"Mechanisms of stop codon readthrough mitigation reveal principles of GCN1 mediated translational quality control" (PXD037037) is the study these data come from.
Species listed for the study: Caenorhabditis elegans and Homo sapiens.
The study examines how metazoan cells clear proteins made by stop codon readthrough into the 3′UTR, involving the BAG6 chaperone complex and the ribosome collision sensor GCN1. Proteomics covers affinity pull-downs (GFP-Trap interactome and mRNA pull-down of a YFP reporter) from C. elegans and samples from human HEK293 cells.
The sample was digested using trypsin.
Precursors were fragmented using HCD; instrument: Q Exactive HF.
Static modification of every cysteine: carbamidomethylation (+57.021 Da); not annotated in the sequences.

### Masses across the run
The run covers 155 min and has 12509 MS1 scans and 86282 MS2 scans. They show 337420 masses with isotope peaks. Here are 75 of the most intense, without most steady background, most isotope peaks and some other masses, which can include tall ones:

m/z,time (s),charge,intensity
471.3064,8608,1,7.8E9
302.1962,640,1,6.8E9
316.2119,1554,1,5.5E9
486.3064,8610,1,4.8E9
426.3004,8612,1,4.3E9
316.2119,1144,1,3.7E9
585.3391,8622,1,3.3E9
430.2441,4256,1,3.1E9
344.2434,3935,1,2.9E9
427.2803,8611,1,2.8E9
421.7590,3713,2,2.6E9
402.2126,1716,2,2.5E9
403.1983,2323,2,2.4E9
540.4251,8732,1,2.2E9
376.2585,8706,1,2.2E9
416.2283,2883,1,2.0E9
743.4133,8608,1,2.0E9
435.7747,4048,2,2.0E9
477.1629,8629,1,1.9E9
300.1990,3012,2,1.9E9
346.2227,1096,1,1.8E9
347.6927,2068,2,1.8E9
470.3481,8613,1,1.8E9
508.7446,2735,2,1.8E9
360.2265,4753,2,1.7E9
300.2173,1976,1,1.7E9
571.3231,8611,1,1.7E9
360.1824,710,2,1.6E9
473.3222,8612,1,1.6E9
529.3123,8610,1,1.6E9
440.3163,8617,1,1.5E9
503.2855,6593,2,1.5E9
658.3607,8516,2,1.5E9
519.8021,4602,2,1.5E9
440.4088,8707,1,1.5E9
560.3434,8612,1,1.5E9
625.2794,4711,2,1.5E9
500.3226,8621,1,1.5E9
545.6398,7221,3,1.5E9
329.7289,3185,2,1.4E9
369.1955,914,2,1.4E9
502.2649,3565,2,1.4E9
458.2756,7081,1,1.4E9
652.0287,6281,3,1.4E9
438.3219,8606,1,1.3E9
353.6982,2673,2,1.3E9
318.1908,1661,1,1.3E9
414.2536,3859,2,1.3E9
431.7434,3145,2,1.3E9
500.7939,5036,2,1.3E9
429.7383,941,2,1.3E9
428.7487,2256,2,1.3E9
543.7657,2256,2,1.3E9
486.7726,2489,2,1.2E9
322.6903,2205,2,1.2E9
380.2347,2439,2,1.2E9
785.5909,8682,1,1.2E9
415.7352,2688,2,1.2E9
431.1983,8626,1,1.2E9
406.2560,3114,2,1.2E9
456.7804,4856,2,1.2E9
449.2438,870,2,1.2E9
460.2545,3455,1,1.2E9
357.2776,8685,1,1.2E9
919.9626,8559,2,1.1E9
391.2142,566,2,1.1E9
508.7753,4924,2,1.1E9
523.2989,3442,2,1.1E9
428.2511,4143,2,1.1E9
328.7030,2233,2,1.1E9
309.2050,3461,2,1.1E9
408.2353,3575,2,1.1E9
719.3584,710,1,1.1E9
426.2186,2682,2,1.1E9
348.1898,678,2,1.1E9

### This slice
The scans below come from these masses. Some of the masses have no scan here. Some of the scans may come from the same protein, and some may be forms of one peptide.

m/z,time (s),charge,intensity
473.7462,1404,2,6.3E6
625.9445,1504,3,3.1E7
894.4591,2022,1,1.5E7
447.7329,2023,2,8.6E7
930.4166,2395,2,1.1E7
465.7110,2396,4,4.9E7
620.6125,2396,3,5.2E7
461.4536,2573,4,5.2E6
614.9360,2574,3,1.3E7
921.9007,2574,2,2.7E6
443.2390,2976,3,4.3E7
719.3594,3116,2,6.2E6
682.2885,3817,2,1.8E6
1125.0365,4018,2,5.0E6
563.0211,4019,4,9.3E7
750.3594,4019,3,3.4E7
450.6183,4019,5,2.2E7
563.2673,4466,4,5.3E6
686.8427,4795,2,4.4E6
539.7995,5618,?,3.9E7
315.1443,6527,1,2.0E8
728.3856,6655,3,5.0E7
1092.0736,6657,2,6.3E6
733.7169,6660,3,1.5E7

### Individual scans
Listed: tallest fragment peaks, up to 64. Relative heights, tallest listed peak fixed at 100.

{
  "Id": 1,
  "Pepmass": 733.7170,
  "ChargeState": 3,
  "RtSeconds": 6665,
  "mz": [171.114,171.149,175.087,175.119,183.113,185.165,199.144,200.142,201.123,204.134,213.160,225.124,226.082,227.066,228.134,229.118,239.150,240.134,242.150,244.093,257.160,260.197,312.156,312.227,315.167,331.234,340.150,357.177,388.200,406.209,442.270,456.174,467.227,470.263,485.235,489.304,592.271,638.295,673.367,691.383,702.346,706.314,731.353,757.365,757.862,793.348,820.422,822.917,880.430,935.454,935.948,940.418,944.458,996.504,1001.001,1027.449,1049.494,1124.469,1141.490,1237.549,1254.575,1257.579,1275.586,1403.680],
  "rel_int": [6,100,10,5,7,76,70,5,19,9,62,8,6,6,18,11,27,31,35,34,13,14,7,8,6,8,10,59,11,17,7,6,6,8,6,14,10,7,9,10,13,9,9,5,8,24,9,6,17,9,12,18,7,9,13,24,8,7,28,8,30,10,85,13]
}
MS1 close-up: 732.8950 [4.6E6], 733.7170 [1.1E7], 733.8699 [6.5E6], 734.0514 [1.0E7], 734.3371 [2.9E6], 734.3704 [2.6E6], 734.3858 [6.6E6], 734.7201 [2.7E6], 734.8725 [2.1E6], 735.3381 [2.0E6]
Plausible peptides:
* VVLQDIQKPENDEW(+15.99)GTALK (good)
Protein: Ferritin (ftn-2, Q9TYS3)
Peak identities: 171.149 (a2), 199.144 (b2), 260.197 (y2), 312.227 (b3), 331.234 (y3), 357.177 (int LQD), 456.174 (int PEND), 470.263 (int LQDI), 485.235 (int QDIQ), 489.304 (y5), 638.295 (y11++), 673.367 (y6-H2O), 691.383 (y6), 702.346 (y12++), 757.365 (y13-H2O++), 757.862 (y13-NH3++), 820.422 (y7), 822.917 (y14++), 880.430 (y15++), 935.454 (y8), 935.948 (y16-NH3++), 944.458 (y16++), 1001.001 (y17++), 1049.494 (y9), 1257.579 (y11-H2O), 1275.586 (y11), 1403.680 (y12)

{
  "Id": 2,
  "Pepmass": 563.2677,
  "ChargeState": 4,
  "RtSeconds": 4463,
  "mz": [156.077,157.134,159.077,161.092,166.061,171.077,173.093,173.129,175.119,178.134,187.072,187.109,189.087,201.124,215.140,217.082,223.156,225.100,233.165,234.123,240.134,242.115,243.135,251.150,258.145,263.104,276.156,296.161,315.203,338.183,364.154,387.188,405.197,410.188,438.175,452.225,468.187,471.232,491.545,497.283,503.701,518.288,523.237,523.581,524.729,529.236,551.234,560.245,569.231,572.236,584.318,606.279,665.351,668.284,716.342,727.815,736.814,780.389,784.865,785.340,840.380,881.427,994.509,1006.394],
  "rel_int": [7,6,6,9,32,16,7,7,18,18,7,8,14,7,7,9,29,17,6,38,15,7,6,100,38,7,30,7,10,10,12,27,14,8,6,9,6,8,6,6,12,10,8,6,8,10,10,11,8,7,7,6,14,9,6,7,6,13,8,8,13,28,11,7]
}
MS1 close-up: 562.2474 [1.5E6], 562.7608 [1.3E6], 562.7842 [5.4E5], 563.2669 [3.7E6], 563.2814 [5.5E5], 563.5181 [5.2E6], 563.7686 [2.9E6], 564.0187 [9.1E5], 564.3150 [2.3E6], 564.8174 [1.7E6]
Plausible peptides:
* LHSTAGN(+0.98)HNDAHLTDFIEEK (good)
Protein: Ferritin (ftn-2, Q9TYS3)
Peak identities: 159.077 (int DA-CO), 161.092 (int ST-CO), 171.077 (int ST-H2O), 173.093 (int TA), 187.072 (int DA), 189.087 (int ST), 215.140 (int LT), 217.082 (int TD), 223.156 (a2), 225.100 (int HS), 243.135 (int IE), 251.150 (b2), 258.145 (y2-H2O), 263.104 (int DF), 276.156 (y2), 338.183 (b3), 364.154 (int TDF), 387.188 (y3-H2O), 405.197 (y3), 410.188 (b8++), 438.175 (int HNDA), 518.288 (y4), 523.581 (y13+++), 524.729 (b10++), 529.236 (b15+++), 551.234 (b11-H2O++), 560.245 (b11++), 665.351 (y5), 716.342 (y12++), 780.389 (y6), 784.865 (y13++), 881.427 (y7), 994.509 (y8)

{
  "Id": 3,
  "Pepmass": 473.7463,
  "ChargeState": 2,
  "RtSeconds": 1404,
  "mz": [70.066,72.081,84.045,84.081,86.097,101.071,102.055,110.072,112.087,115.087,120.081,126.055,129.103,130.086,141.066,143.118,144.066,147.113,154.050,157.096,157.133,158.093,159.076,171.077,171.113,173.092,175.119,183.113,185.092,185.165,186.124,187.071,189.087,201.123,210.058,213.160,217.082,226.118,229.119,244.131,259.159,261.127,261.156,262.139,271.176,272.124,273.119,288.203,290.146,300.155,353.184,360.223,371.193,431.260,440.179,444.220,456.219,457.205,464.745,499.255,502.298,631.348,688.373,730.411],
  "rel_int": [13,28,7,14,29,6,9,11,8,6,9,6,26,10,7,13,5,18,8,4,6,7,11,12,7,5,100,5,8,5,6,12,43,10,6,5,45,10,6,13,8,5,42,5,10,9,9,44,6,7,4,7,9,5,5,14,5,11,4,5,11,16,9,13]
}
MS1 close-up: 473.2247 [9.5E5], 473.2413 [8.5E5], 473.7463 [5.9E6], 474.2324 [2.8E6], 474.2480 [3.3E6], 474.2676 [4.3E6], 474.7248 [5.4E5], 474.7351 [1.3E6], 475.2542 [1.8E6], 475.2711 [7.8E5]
Plausible peptides:
* SEVEAAVNK (firm)
Protein: Ferritin (ftn-2, Q9TYS3)
Peak identities: 72.081 (imm. V), 84.045 (imm. E-H2O), 84.081 (imm. K-NH3), 102.055 (imm. E), 129.103 (y1-H2O), 130.086 (y1-NH3), 147.113 (y1), 189.087 (a2), 217.082 (b2), 244.131 (y2-NH3), 261.156 (y2), 272.124 (int EAA), 300.155 (int VEA), 360.223 (y3), 371.193 (int VEAA), 431.260 (y4), 464.745 (p-H2O++), 502.298 (y5), 631.348 (y6), 730.411 (y7)

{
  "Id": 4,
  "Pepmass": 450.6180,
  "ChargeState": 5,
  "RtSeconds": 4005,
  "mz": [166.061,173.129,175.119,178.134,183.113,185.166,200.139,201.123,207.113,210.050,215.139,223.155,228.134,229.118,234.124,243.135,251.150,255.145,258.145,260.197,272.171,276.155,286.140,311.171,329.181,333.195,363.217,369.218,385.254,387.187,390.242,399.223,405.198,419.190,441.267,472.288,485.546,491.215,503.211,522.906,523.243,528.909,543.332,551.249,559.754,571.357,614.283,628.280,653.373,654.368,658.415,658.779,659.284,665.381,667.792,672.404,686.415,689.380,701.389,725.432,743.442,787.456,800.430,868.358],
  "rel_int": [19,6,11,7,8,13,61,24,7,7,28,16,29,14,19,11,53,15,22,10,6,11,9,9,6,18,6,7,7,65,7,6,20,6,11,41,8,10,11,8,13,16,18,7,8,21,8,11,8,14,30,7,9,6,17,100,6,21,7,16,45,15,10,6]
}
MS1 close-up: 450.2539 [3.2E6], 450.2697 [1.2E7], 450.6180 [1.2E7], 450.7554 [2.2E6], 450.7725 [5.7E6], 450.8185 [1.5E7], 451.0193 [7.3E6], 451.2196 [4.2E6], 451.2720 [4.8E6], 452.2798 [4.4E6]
Compared with scan 2, this peptide measures about 0.99 Da lighter. Recurring here: scan 2's b2, y2 and y3. Moved by the same mass, divided by the ion's charge: scan 2's b11++ to 559.754, b15+++ to 528.909.
Plausible peptides:
* LHSTAGNHNDAHLTDFIEEK (good)
Protein: Ferritin (ftn-2, Q9TYS3)
Peak identities: 223.155 (a2), 251.150 (b2), 258.145 (y2-H2O), 276.155 (y2), 387.187 (y3-H2O), 405.198 (y3), 419.190 (b12+++), 528.909 (b15+++), 559.754 (b11++), 628.280 (b12++)

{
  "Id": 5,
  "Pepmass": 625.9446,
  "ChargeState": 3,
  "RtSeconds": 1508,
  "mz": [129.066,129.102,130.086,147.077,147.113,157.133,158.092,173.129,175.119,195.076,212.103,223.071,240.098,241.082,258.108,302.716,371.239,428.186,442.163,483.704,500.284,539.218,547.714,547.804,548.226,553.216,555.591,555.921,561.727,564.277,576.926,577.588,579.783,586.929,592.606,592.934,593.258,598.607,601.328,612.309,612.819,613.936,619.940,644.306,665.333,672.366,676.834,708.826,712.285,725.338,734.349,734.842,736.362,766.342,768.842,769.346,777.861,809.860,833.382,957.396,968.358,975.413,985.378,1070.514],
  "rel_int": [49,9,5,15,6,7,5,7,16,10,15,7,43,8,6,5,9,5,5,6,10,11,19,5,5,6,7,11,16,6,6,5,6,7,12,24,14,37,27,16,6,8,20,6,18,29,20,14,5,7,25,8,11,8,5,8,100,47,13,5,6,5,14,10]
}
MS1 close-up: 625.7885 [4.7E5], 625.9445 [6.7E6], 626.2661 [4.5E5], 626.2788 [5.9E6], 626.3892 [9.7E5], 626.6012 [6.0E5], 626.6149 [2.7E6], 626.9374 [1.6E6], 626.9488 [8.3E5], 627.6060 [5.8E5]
Plausible peptides:
* EQSDEEREHATELM(+15.99)R (firm)
Protein: Ferritin (ftn-2, Q9TYS3)
Peak identities: 158.092 (y1-NH3), 175.119 (y1), 240.098 (b2-H2O), 241.082 (b2-NH3), 258.108 (b2), 371.239 (y3-CH4SO), 442.163 (b4-H2O), 500.284 (y4-CH4SO), 561.727 (b9-H2O++), 564.277 (y4), 579.783 (y9++), 601.328 (y5-CH4SO), 612.309 (y10-CH4SO++), 619.940 (p-H2O+++), 644.306 (y10++), 665.333 (y5), 672.366 (y6-CH4SO), 676.834 (y11-CH4SO++), 708.826 (y11++), 712.285 (b12-H2O++), 736.362 (y6), 766.342 (y12++), 768.842 (b13-H2O++), 769.346 (b13-H2O++ isotope), 777.861 (y13-CH4SO++), 809.860 (y13++), 985.378 (b8-H2O)

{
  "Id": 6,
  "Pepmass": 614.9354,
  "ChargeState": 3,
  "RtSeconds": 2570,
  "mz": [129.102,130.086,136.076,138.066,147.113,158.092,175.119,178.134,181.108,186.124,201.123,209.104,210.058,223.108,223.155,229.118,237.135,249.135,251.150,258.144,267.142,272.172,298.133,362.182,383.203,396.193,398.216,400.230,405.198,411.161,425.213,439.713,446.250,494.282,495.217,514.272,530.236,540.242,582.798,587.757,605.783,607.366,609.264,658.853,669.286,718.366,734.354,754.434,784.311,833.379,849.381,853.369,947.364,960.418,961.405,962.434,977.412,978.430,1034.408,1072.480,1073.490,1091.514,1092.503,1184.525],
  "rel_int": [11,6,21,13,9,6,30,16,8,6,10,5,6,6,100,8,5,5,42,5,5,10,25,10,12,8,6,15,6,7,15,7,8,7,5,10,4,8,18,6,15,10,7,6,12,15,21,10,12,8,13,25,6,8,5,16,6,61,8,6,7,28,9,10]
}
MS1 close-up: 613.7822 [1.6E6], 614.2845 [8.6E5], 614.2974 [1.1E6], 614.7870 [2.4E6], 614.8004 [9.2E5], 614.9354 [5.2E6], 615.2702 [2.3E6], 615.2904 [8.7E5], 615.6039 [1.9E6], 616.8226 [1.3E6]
Plausible peptides:
* HADRDITSYDEDSYR (firm)
Protein: Aggrecan core protein (CELE_T23E7.2, Q8MXJ1)
Peak identities: 136.076 (imm. Y), 158.092 (y1-NH3), 175.119 (y1), 181.108 (a2), 209.104 (b2), 298.133 (b5++), 396.193 (b7-H2O++), 405.198 (b7++), 425.213 (y3), 439.713 (b8-H2O++), 540.242 (y4), 587.757 (b10++), 609.264 (p-NH3+++), 669.286 (y5), 784.311 (y6), 853.369 (y14++), 1034.408 (y8)

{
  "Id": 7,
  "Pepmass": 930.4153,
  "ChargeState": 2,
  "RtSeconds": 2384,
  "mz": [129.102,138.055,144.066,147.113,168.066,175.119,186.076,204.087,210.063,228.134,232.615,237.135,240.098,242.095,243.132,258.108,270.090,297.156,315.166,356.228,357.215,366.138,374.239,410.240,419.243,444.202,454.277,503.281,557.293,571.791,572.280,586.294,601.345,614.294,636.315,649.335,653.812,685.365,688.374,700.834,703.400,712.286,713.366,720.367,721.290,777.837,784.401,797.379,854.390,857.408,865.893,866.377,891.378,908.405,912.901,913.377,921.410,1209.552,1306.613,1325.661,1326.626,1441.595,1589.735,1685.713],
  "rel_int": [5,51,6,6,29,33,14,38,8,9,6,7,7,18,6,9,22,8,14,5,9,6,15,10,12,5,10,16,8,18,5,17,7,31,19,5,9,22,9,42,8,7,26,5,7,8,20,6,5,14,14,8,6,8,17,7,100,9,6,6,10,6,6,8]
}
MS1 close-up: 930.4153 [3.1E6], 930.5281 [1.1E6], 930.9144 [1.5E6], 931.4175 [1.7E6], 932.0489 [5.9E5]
Relative to scan 5, the neutral mass is about 16.00 Da lighter. Recurring here: scan 5's b2 and y1. Moved by the same mass, divided by the ion's charge: scan 5's y5 to 649.335, y6 to 720.367, y9++ to 571.791, y10++ to 636.315, y11++ to 700.834.
Plausible peptides:
* EQSDEEREHATELMR (firm)
Protein: Ferritin (ftn-2, Q9TYS3)
Peak identities: 175.119 (y1), 240.098 (b2-H2O), 258.108 (b2), 419.243 (y3), 571.791 (y9++), 636.315 (y10++), 649.335 (y5), 700.834 (y11++), 712.286 (b12-H2O++), 720.367 (y6), 721.290 (b12++), 777.837 (b13++), 865.893 (y14++), 921.410 (p-H2O++), 1441.595 (b12), 1685.713 (b14)

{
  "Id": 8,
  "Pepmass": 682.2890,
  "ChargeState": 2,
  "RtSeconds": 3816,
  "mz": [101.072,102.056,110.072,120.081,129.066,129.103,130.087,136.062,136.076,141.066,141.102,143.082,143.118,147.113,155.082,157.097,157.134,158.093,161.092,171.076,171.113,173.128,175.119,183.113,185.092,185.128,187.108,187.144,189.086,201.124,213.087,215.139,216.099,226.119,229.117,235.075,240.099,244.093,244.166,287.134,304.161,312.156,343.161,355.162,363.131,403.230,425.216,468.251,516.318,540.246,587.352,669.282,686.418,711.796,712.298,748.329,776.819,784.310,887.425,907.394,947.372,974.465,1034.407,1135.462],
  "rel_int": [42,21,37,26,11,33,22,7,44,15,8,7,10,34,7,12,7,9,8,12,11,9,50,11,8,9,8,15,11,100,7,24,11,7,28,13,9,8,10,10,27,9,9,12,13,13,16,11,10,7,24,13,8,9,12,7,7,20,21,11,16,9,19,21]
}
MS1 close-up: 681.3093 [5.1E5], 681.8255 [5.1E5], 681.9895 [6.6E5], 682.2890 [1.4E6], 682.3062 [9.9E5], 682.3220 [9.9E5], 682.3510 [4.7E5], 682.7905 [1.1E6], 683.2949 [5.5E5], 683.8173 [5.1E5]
Against scan 6, this peptide measures about 479.22 Da lighter. Recurring here: that scan's y1, y3, y4, y5, y6 and y8.
Plausible peptides:
* DITSYDEDSYR (firm)
Protein: Aggrecan core protein (CELE_T23E7.2, Q8MXJ1)
Peak identities: 102.056 (imm. E), 136.076 (imm. Y), 158.093 (y1-NH3), 175.119 (y1), 201.124 (a2), 229.117 (b2), 312.156 (b3-H2O), 425.216 (y3), 540.246 (y4), 669.282 (y5), 784.310 (y6), 947.372 (y7), 1034.407 (y8), 1135.462 (y9)

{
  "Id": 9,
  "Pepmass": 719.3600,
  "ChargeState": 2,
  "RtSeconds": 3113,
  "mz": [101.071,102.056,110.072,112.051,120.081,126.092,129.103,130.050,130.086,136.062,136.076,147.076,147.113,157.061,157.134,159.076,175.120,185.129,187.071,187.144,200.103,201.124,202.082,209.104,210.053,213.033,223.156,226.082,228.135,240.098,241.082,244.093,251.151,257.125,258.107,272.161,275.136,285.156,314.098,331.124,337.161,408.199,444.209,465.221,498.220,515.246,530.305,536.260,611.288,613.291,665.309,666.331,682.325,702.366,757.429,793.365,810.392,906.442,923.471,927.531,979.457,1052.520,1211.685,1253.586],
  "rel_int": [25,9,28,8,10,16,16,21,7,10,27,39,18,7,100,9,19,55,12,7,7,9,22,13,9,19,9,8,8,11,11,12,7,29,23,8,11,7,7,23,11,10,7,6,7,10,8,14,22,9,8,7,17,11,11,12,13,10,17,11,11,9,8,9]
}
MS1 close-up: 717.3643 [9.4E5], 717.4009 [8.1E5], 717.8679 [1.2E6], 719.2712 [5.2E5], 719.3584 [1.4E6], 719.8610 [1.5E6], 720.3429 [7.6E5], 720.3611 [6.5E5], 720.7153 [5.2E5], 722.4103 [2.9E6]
Plausible peptides:
* ALSNELQAHAQQQ (firm)
Protein: DNA-directed RNA polymerase RpoA/D/Rpb3-type domain-containing protein (rpb-3, Q93338)
Peak identities: 101.071 (imm. Q), 102.056 (imm. E), 110.072 (imm. H), 130.050 (y1-NH3), 147.076 (y1), 157.134 (a2), 185.129 (b2), 200.103 (int QA), 201.124 (int LS), 202.082 (int SN), 209.104 (int AH), 226.082 (int NE-H2O), 244.093 (int NE), 257.125 (y2-H2O), 258.107 (y2-NH3), 272.161 (b3), 275.136 (y2), 331.124 (int SNE), 337.161 (int QAH), 408.199 (int QAHA), 444.209 (int LSNE), 465.221 (int HAQQ), 498.220 (b5-NH3), 515.246 (b5), 611.288 (y5), 665.309 (y6-NH3), 682.325 (y6), 793.365 (y7-NH3), 810.392 (y7), 906.442 (y8-NH3), 923.471 (y8), 1052.520 (y9), 1253.586 (y11)

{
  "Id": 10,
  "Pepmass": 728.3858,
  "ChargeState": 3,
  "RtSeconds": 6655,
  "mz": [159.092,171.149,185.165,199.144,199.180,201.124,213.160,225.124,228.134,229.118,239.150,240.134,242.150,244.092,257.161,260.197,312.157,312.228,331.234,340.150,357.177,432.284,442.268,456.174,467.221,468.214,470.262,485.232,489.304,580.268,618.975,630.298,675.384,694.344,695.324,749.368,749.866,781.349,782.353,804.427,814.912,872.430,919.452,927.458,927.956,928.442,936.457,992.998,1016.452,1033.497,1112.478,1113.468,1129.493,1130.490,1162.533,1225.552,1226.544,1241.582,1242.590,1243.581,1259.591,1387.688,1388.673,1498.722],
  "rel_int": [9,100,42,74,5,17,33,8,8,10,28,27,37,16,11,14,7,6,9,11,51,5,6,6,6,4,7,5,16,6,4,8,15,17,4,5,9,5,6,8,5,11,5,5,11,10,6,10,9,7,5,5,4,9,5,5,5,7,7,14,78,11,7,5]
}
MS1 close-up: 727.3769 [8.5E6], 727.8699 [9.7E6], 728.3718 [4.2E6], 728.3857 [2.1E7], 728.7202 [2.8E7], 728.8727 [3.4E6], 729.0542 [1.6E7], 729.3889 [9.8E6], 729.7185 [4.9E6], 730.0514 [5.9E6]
Compared with scan 1, this peptide measures about 15.99 Da lighter. Recurring here: scan 1's b2, b3, y2, y3 and y5. Moved by the same mass: that scan's y6 to 675.384, y7 to 804.427, y8 to 919.452, y9 to 1033.497, y11 to 1259.591.
Plausible peptides:
* VVLQDIQKPENDEWGTALK (firm)
Protein: Ferritin (ftn-2, Q9TYS3)
Peak identities: 159.092 (imm. W), 171.149 (a2), 185.165 (int VL-CO), 199.144 (b2), 201.124 (int DI-CO), 213.160 (int VL), 229.118 (int DI), 242.150 (int LQ), 244.092 (int QD), 257.161 (int QK), 260.197 (y2), 312.228 (b3), 331.234 (y3), 357.177 (int LQD), 432.284 (y4), 456.174 (int PEND), 470.262 (int LQDI), 485.232 (int QDIQ), 489.304 (y5), 630.298 (y11++), 675.384 (y6), 694.344 (y12++), 749.368 (y13-H2O++), 749.866 (y13-NH3++), 804.427 (y7), 814.912 (y14++), 872.430 (y15++), 919.452 (y8), 927.458 (y16-H2O++), 927.956 (y16-NH3++), 936.457 (y16++), 992.998 (y17++), 1033.497 (y9), 1162.533 (y10), 1241.582 (y11-H2O), 1242.590 (y11-H2O isotope), 1259.591 (y11), 1387.688 (y12), 1498.722 (y13-NH3)

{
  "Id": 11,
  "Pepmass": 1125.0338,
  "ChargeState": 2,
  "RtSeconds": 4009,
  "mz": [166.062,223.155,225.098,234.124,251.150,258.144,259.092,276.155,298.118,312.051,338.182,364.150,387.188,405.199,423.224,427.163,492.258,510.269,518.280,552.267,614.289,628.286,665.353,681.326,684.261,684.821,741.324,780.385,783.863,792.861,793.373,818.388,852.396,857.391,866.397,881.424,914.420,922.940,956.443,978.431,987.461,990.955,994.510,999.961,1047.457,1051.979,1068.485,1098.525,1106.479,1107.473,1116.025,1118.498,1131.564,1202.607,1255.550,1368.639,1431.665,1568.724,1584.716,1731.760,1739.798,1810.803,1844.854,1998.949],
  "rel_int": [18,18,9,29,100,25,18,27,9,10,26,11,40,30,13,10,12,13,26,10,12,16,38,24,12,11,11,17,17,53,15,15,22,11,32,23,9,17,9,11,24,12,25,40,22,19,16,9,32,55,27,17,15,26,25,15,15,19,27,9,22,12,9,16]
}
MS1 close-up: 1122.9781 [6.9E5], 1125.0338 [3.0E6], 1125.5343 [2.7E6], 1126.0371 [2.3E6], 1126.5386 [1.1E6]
The same neutral mass as scan 4, at another charge and at about the same time. The peaks in common include scan 4's b2, b12++, y2 and y3.
Plausible peptides:
* LHSTAGNHNDAHLTDFIEEK (firm)
Protein: Ferritin (ftn-2, Q9TYS3)
Peak identities: 223.155 (a2), 225.098 (int HS), 251.150 (b2), 258.144 (y2-H2O), 259.092 (int EE), 276.155 (y2), 338.182 (b3), 364.150 (int TDF), 387.188 (y3-H2O), 405.199 (y3), 492.258 (b5-H2O), 510.269 (b5), 518.280 (y4), 628.286 (b12++), 665.353 (y5), 681.326 (b7), 684.821 (b13++), 780.385 (y6), 783.863 (b15-H2O++), 792.861 (b15++), 818.388 (b8), 857.391 (b16-H2O++), 866.397 (b16++), 881.424 (y7), 914.420 (b9-H2O), 922.940 (b17++), 956.443 (y17++), 987.461 (b18++), 990.955 (y18-H2O++), 994.510 (y8), 999.961 (y18++), 1047.457 (b10), 1051.979 (b19++), 1068.485 (y19++), 1116.025 (p-H2O++), 1118.498 (b11), 1131.564 (y9), 1202.607 (y10), 1255.550 (b12), 1368.639 (b13), 1431.665 (y12), 1568.724 (y13), 1584.716 (b15), 1731.760 (b16), 1739.798 (y15), 1810.803 (y16), 1844.854 (b17), 1998.949 (y18)

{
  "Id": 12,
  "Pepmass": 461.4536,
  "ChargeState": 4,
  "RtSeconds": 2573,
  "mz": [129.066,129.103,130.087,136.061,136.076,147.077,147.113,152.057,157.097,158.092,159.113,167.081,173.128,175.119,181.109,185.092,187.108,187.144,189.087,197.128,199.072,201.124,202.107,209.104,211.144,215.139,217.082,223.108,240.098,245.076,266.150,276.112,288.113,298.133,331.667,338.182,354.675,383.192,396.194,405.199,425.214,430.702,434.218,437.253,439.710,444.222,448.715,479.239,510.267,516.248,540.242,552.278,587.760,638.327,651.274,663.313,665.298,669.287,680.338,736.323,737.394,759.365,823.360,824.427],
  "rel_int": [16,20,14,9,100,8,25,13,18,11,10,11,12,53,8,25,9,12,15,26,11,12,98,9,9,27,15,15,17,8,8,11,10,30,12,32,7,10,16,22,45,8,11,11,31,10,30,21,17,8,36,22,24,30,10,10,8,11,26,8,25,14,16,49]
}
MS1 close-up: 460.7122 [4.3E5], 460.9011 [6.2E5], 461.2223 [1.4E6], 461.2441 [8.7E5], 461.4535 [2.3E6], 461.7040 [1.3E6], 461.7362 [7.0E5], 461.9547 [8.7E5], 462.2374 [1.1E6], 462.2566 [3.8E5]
Same neutral mass as scan 6, at another charge and at about the same time. Shared peaks include that scan's b2, b5++, b7++, b10++, y1, y3, y4 and y5.
Plausible peptides:
* HADRDITSYDEDSYR (firm)
Protein: Aggrecan core protein (CELE_T23E7.2, Q8MXJ1)
Peak identities: 136.076 (imm. Y), 158.092 (y1-NH3), 175.119 (y1), 181.109 (a2), 209.104 (b2), 298.133 (b5++), 338.182 (y2), 354.675 (b6++), 396.194 (b7-H2O++), 405.199 (b7++), 425.214 (y3), 439.710 (b8-H2O++), 448.715 (b8++), 540.242 (y4), 587.760 (b10++), 651.274 (y5-H2O), 669.287 (y5)

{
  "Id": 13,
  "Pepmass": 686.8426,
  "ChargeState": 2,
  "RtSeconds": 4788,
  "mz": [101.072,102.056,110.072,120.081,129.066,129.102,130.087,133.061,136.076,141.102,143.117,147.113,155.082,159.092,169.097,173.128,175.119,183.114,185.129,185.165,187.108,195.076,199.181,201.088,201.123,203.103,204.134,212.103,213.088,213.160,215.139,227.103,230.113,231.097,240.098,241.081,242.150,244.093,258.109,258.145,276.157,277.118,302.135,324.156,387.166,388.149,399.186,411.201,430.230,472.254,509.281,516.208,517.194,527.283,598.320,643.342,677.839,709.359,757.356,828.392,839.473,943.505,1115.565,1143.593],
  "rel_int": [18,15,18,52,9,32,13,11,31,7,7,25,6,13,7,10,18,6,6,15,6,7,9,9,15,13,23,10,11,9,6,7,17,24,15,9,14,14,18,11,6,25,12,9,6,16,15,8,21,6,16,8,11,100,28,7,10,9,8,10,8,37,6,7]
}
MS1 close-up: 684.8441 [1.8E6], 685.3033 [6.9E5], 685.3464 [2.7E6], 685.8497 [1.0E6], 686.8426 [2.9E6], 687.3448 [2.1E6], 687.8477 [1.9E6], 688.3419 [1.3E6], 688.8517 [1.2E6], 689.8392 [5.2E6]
Plausible peptides:
* QEFELQAPPEGK (firm)
Protein: Aggrecan core protein (CELE_T23E7.2, Q8MXJ1)
Peak identities: 101.072 (a1), 102.056 (imm. E), 120.081 (imm. F), 129.102 (y1-H2O), 130.087 (y1-NH3), 141.102 (int AP-CO), 147.113 (y1), 169.097 (int AP), 187.108 (y2-NH3), 204.134 (y2), 227.103 (int PE), 230.113 (a2), 240.098 (b2-H2O), 241.081 (b2-NH3), 242.150 (int LQ), 258.109 (b2), 277.118 (int EF), 324.156 (int PPE), 387.166 (b3-H2O), 388.149 (b3-NH3), 430.230 (y4), 516.208 (b4-H2O), 517.194 (b4-NH3), 527.283 (y5), 598.320 (y6), 677.839 (p-H2O++), 709.359 (y7-NH3), 757.356 (b6-H2O), 828.392 (b7-H2O), 1115.565 (y10)

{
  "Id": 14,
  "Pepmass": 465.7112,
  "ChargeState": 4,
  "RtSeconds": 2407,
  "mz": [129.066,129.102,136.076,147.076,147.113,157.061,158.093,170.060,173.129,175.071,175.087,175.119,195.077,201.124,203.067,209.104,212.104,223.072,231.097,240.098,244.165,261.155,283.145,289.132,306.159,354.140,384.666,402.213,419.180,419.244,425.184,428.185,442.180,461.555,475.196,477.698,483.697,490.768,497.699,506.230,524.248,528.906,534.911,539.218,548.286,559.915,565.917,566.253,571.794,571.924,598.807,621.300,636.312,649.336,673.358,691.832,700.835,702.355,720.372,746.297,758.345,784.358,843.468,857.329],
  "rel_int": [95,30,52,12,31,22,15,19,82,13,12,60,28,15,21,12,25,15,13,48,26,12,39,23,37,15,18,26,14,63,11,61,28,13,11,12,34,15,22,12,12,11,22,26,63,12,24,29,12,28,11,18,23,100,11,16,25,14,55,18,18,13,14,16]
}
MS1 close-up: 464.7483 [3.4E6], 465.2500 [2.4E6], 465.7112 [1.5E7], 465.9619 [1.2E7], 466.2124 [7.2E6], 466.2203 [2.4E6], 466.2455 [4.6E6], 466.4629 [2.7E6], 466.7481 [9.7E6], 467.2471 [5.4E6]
Same neutral mass as scan 7, at another charge and at about the same time. The peaks in common include that scan's y1, y3, y5, y6, y9++, y10++ and y11++.
Plausible peptides:
* EQSDEEREHATELMR (firm)
Protein: Ferritin (ftn-2, Q9TYS3)
Peak identities: 158.093 (y1-NH3), 175.119 (y1), 240.098 (b2-H2O), 289.132 (y2-NH3), 306.159 (y2), 402.213 (y3-NH3), 419.244 (y3), 534.911 (y13+++), 548.286 (y4), 571.794 (y9++), 636.312 (y10++), 649.336 (y5), 691.832 (y11-H2O++), 700.835 (y11++), 702.355 (y6-H2O), 720.372 (y6), 758.345 (y12++), 857.329 (b7-NH3)

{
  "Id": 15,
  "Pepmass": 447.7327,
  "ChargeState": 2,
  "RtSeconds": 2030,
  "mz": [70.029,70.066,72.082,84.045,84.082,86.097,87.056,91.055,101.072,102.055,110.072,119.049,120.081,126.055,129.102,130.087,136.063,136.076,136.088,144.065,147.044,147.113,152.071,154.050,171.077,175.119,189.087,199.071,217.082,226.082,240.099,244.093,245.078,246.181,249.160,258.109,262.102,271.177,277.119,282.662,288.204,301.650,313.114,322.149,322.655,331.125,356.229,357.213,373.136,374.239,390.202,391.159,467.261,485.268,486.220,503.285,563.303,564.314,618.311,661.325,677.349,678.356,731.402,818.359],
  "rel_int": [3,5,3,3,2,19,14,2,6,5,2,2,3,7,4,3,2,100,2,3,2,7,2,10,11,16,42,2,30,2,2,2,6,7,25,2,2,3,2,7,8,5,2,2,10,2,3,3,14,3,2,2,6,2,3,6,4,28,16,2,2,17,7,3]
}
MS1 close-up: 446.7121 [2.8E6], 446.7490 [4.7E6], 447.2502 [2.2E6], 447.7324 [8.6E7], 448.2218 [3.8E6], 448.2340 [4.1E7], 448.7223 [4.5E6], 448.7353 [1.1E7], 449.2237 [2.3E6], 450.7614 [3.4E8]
Plausible peptides:
* YLDEQVK (firm)
Protein: Ferritin (ftn-2, Q9TYS3)
Peak identities: 72.082 (imm. V), 84.045 (imm. E-H2O), 84.082 (imm. K-NH3), 86.097 (imm. L/I), 101.072 (imm. Q), 102.055 (imm. E), 129.102 (y1-H2O), 130.087 (y1-NH3), 136.076 (imm. Y), 147.113 (y1), 246.181 (y2), 249.160 (a2), 356.229 (y3-H2O), 357.213 (y3-NH3), 373.136 (int DEQ), 374.239 (y3), 485.268 (y4-H2O), 486.220 (int LDEQ), 503.285 (y4), 618.311 (y5), 731.402 (y6)

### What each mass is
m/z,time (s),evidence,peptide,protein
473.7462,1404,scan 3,SEVEAAVNK,ftn-2
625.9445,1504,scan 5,EQSDEEREHATELM(+15.99)R,ftn-2
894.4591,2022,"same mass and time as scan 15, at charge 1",YLDEQVK,ftn-2
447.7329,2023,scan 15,YLDEQVK,ftn-2
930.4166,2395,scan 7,EQSDEEREHATELMR,ftn-2
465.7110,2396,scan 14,EQSDEEREHATELMR,ftn-2
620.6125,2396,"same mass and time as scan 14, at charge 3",EQSDEEREHATELMR,ftn-2
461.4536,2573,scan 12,HADRDITSYDEDSYR,Aggrecan core protein (Q8MXJ1)
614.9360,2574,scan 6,HADRDITSYDEDSYR,Aggrecan core protein (Q8MXJ1)
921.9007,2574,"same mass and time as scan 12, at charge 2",HADRDITSYDEDSYR,Aggrecan core protein (Q8MXJ1)
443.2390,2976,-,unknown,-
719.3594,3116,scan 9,ALSNELQAHAQQQ,rpb-3
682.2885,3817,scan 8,DITSYDEDSYR,Aggrecan core protein (Q8MXJ1)
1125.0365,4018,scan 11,LHSTAGNHNDAHLTDFIEEK,ftn-2
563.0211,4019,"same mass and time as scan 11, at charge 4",LHSTAGNHNDAHLTDFIEEK,ftn-2
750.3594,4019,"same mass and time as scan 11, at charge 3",LHSTAGNHNDAHLTDFIEEK,ftn-2
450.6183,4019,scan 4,LHSTAGNHNDAHLTDFIEEK,ftn-2
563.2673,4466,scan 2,LHSTAGN(+0.98)HNDAHLTDFIEEK,ftn-2
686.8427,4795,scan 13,QEFELQAPPEGK,Aggrecan core protein (Q8MXJ1)
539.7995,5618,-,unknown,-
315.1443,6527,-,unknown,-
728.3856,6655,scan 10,VVLQDIQKPENDEWGTALK,ftn-2
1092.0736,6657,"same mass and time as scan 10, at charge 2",VVLQDIQKPENDEWGTALK,ftn-2
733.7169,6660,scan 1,VVLQDIQKPENDEW(+15.99)GTALK,ftn-2

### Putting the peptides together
- Scans 1, 2, 3, 4, 5, 7, 10, 11, 14 and 15: 5 peptides of Ferritin (ftn-2, Q9TYS3). These scans cover residues 10-18, 53-67, 76-94 and 113-139 of its 170 residues.
- Scans 6, 8, 12 and 13: 3 peptides of Aggrecan core protein (CELE_T23E7.2, Q8MXJ1). These scans cover residues 255-266 and 603-617 of its 908 residues.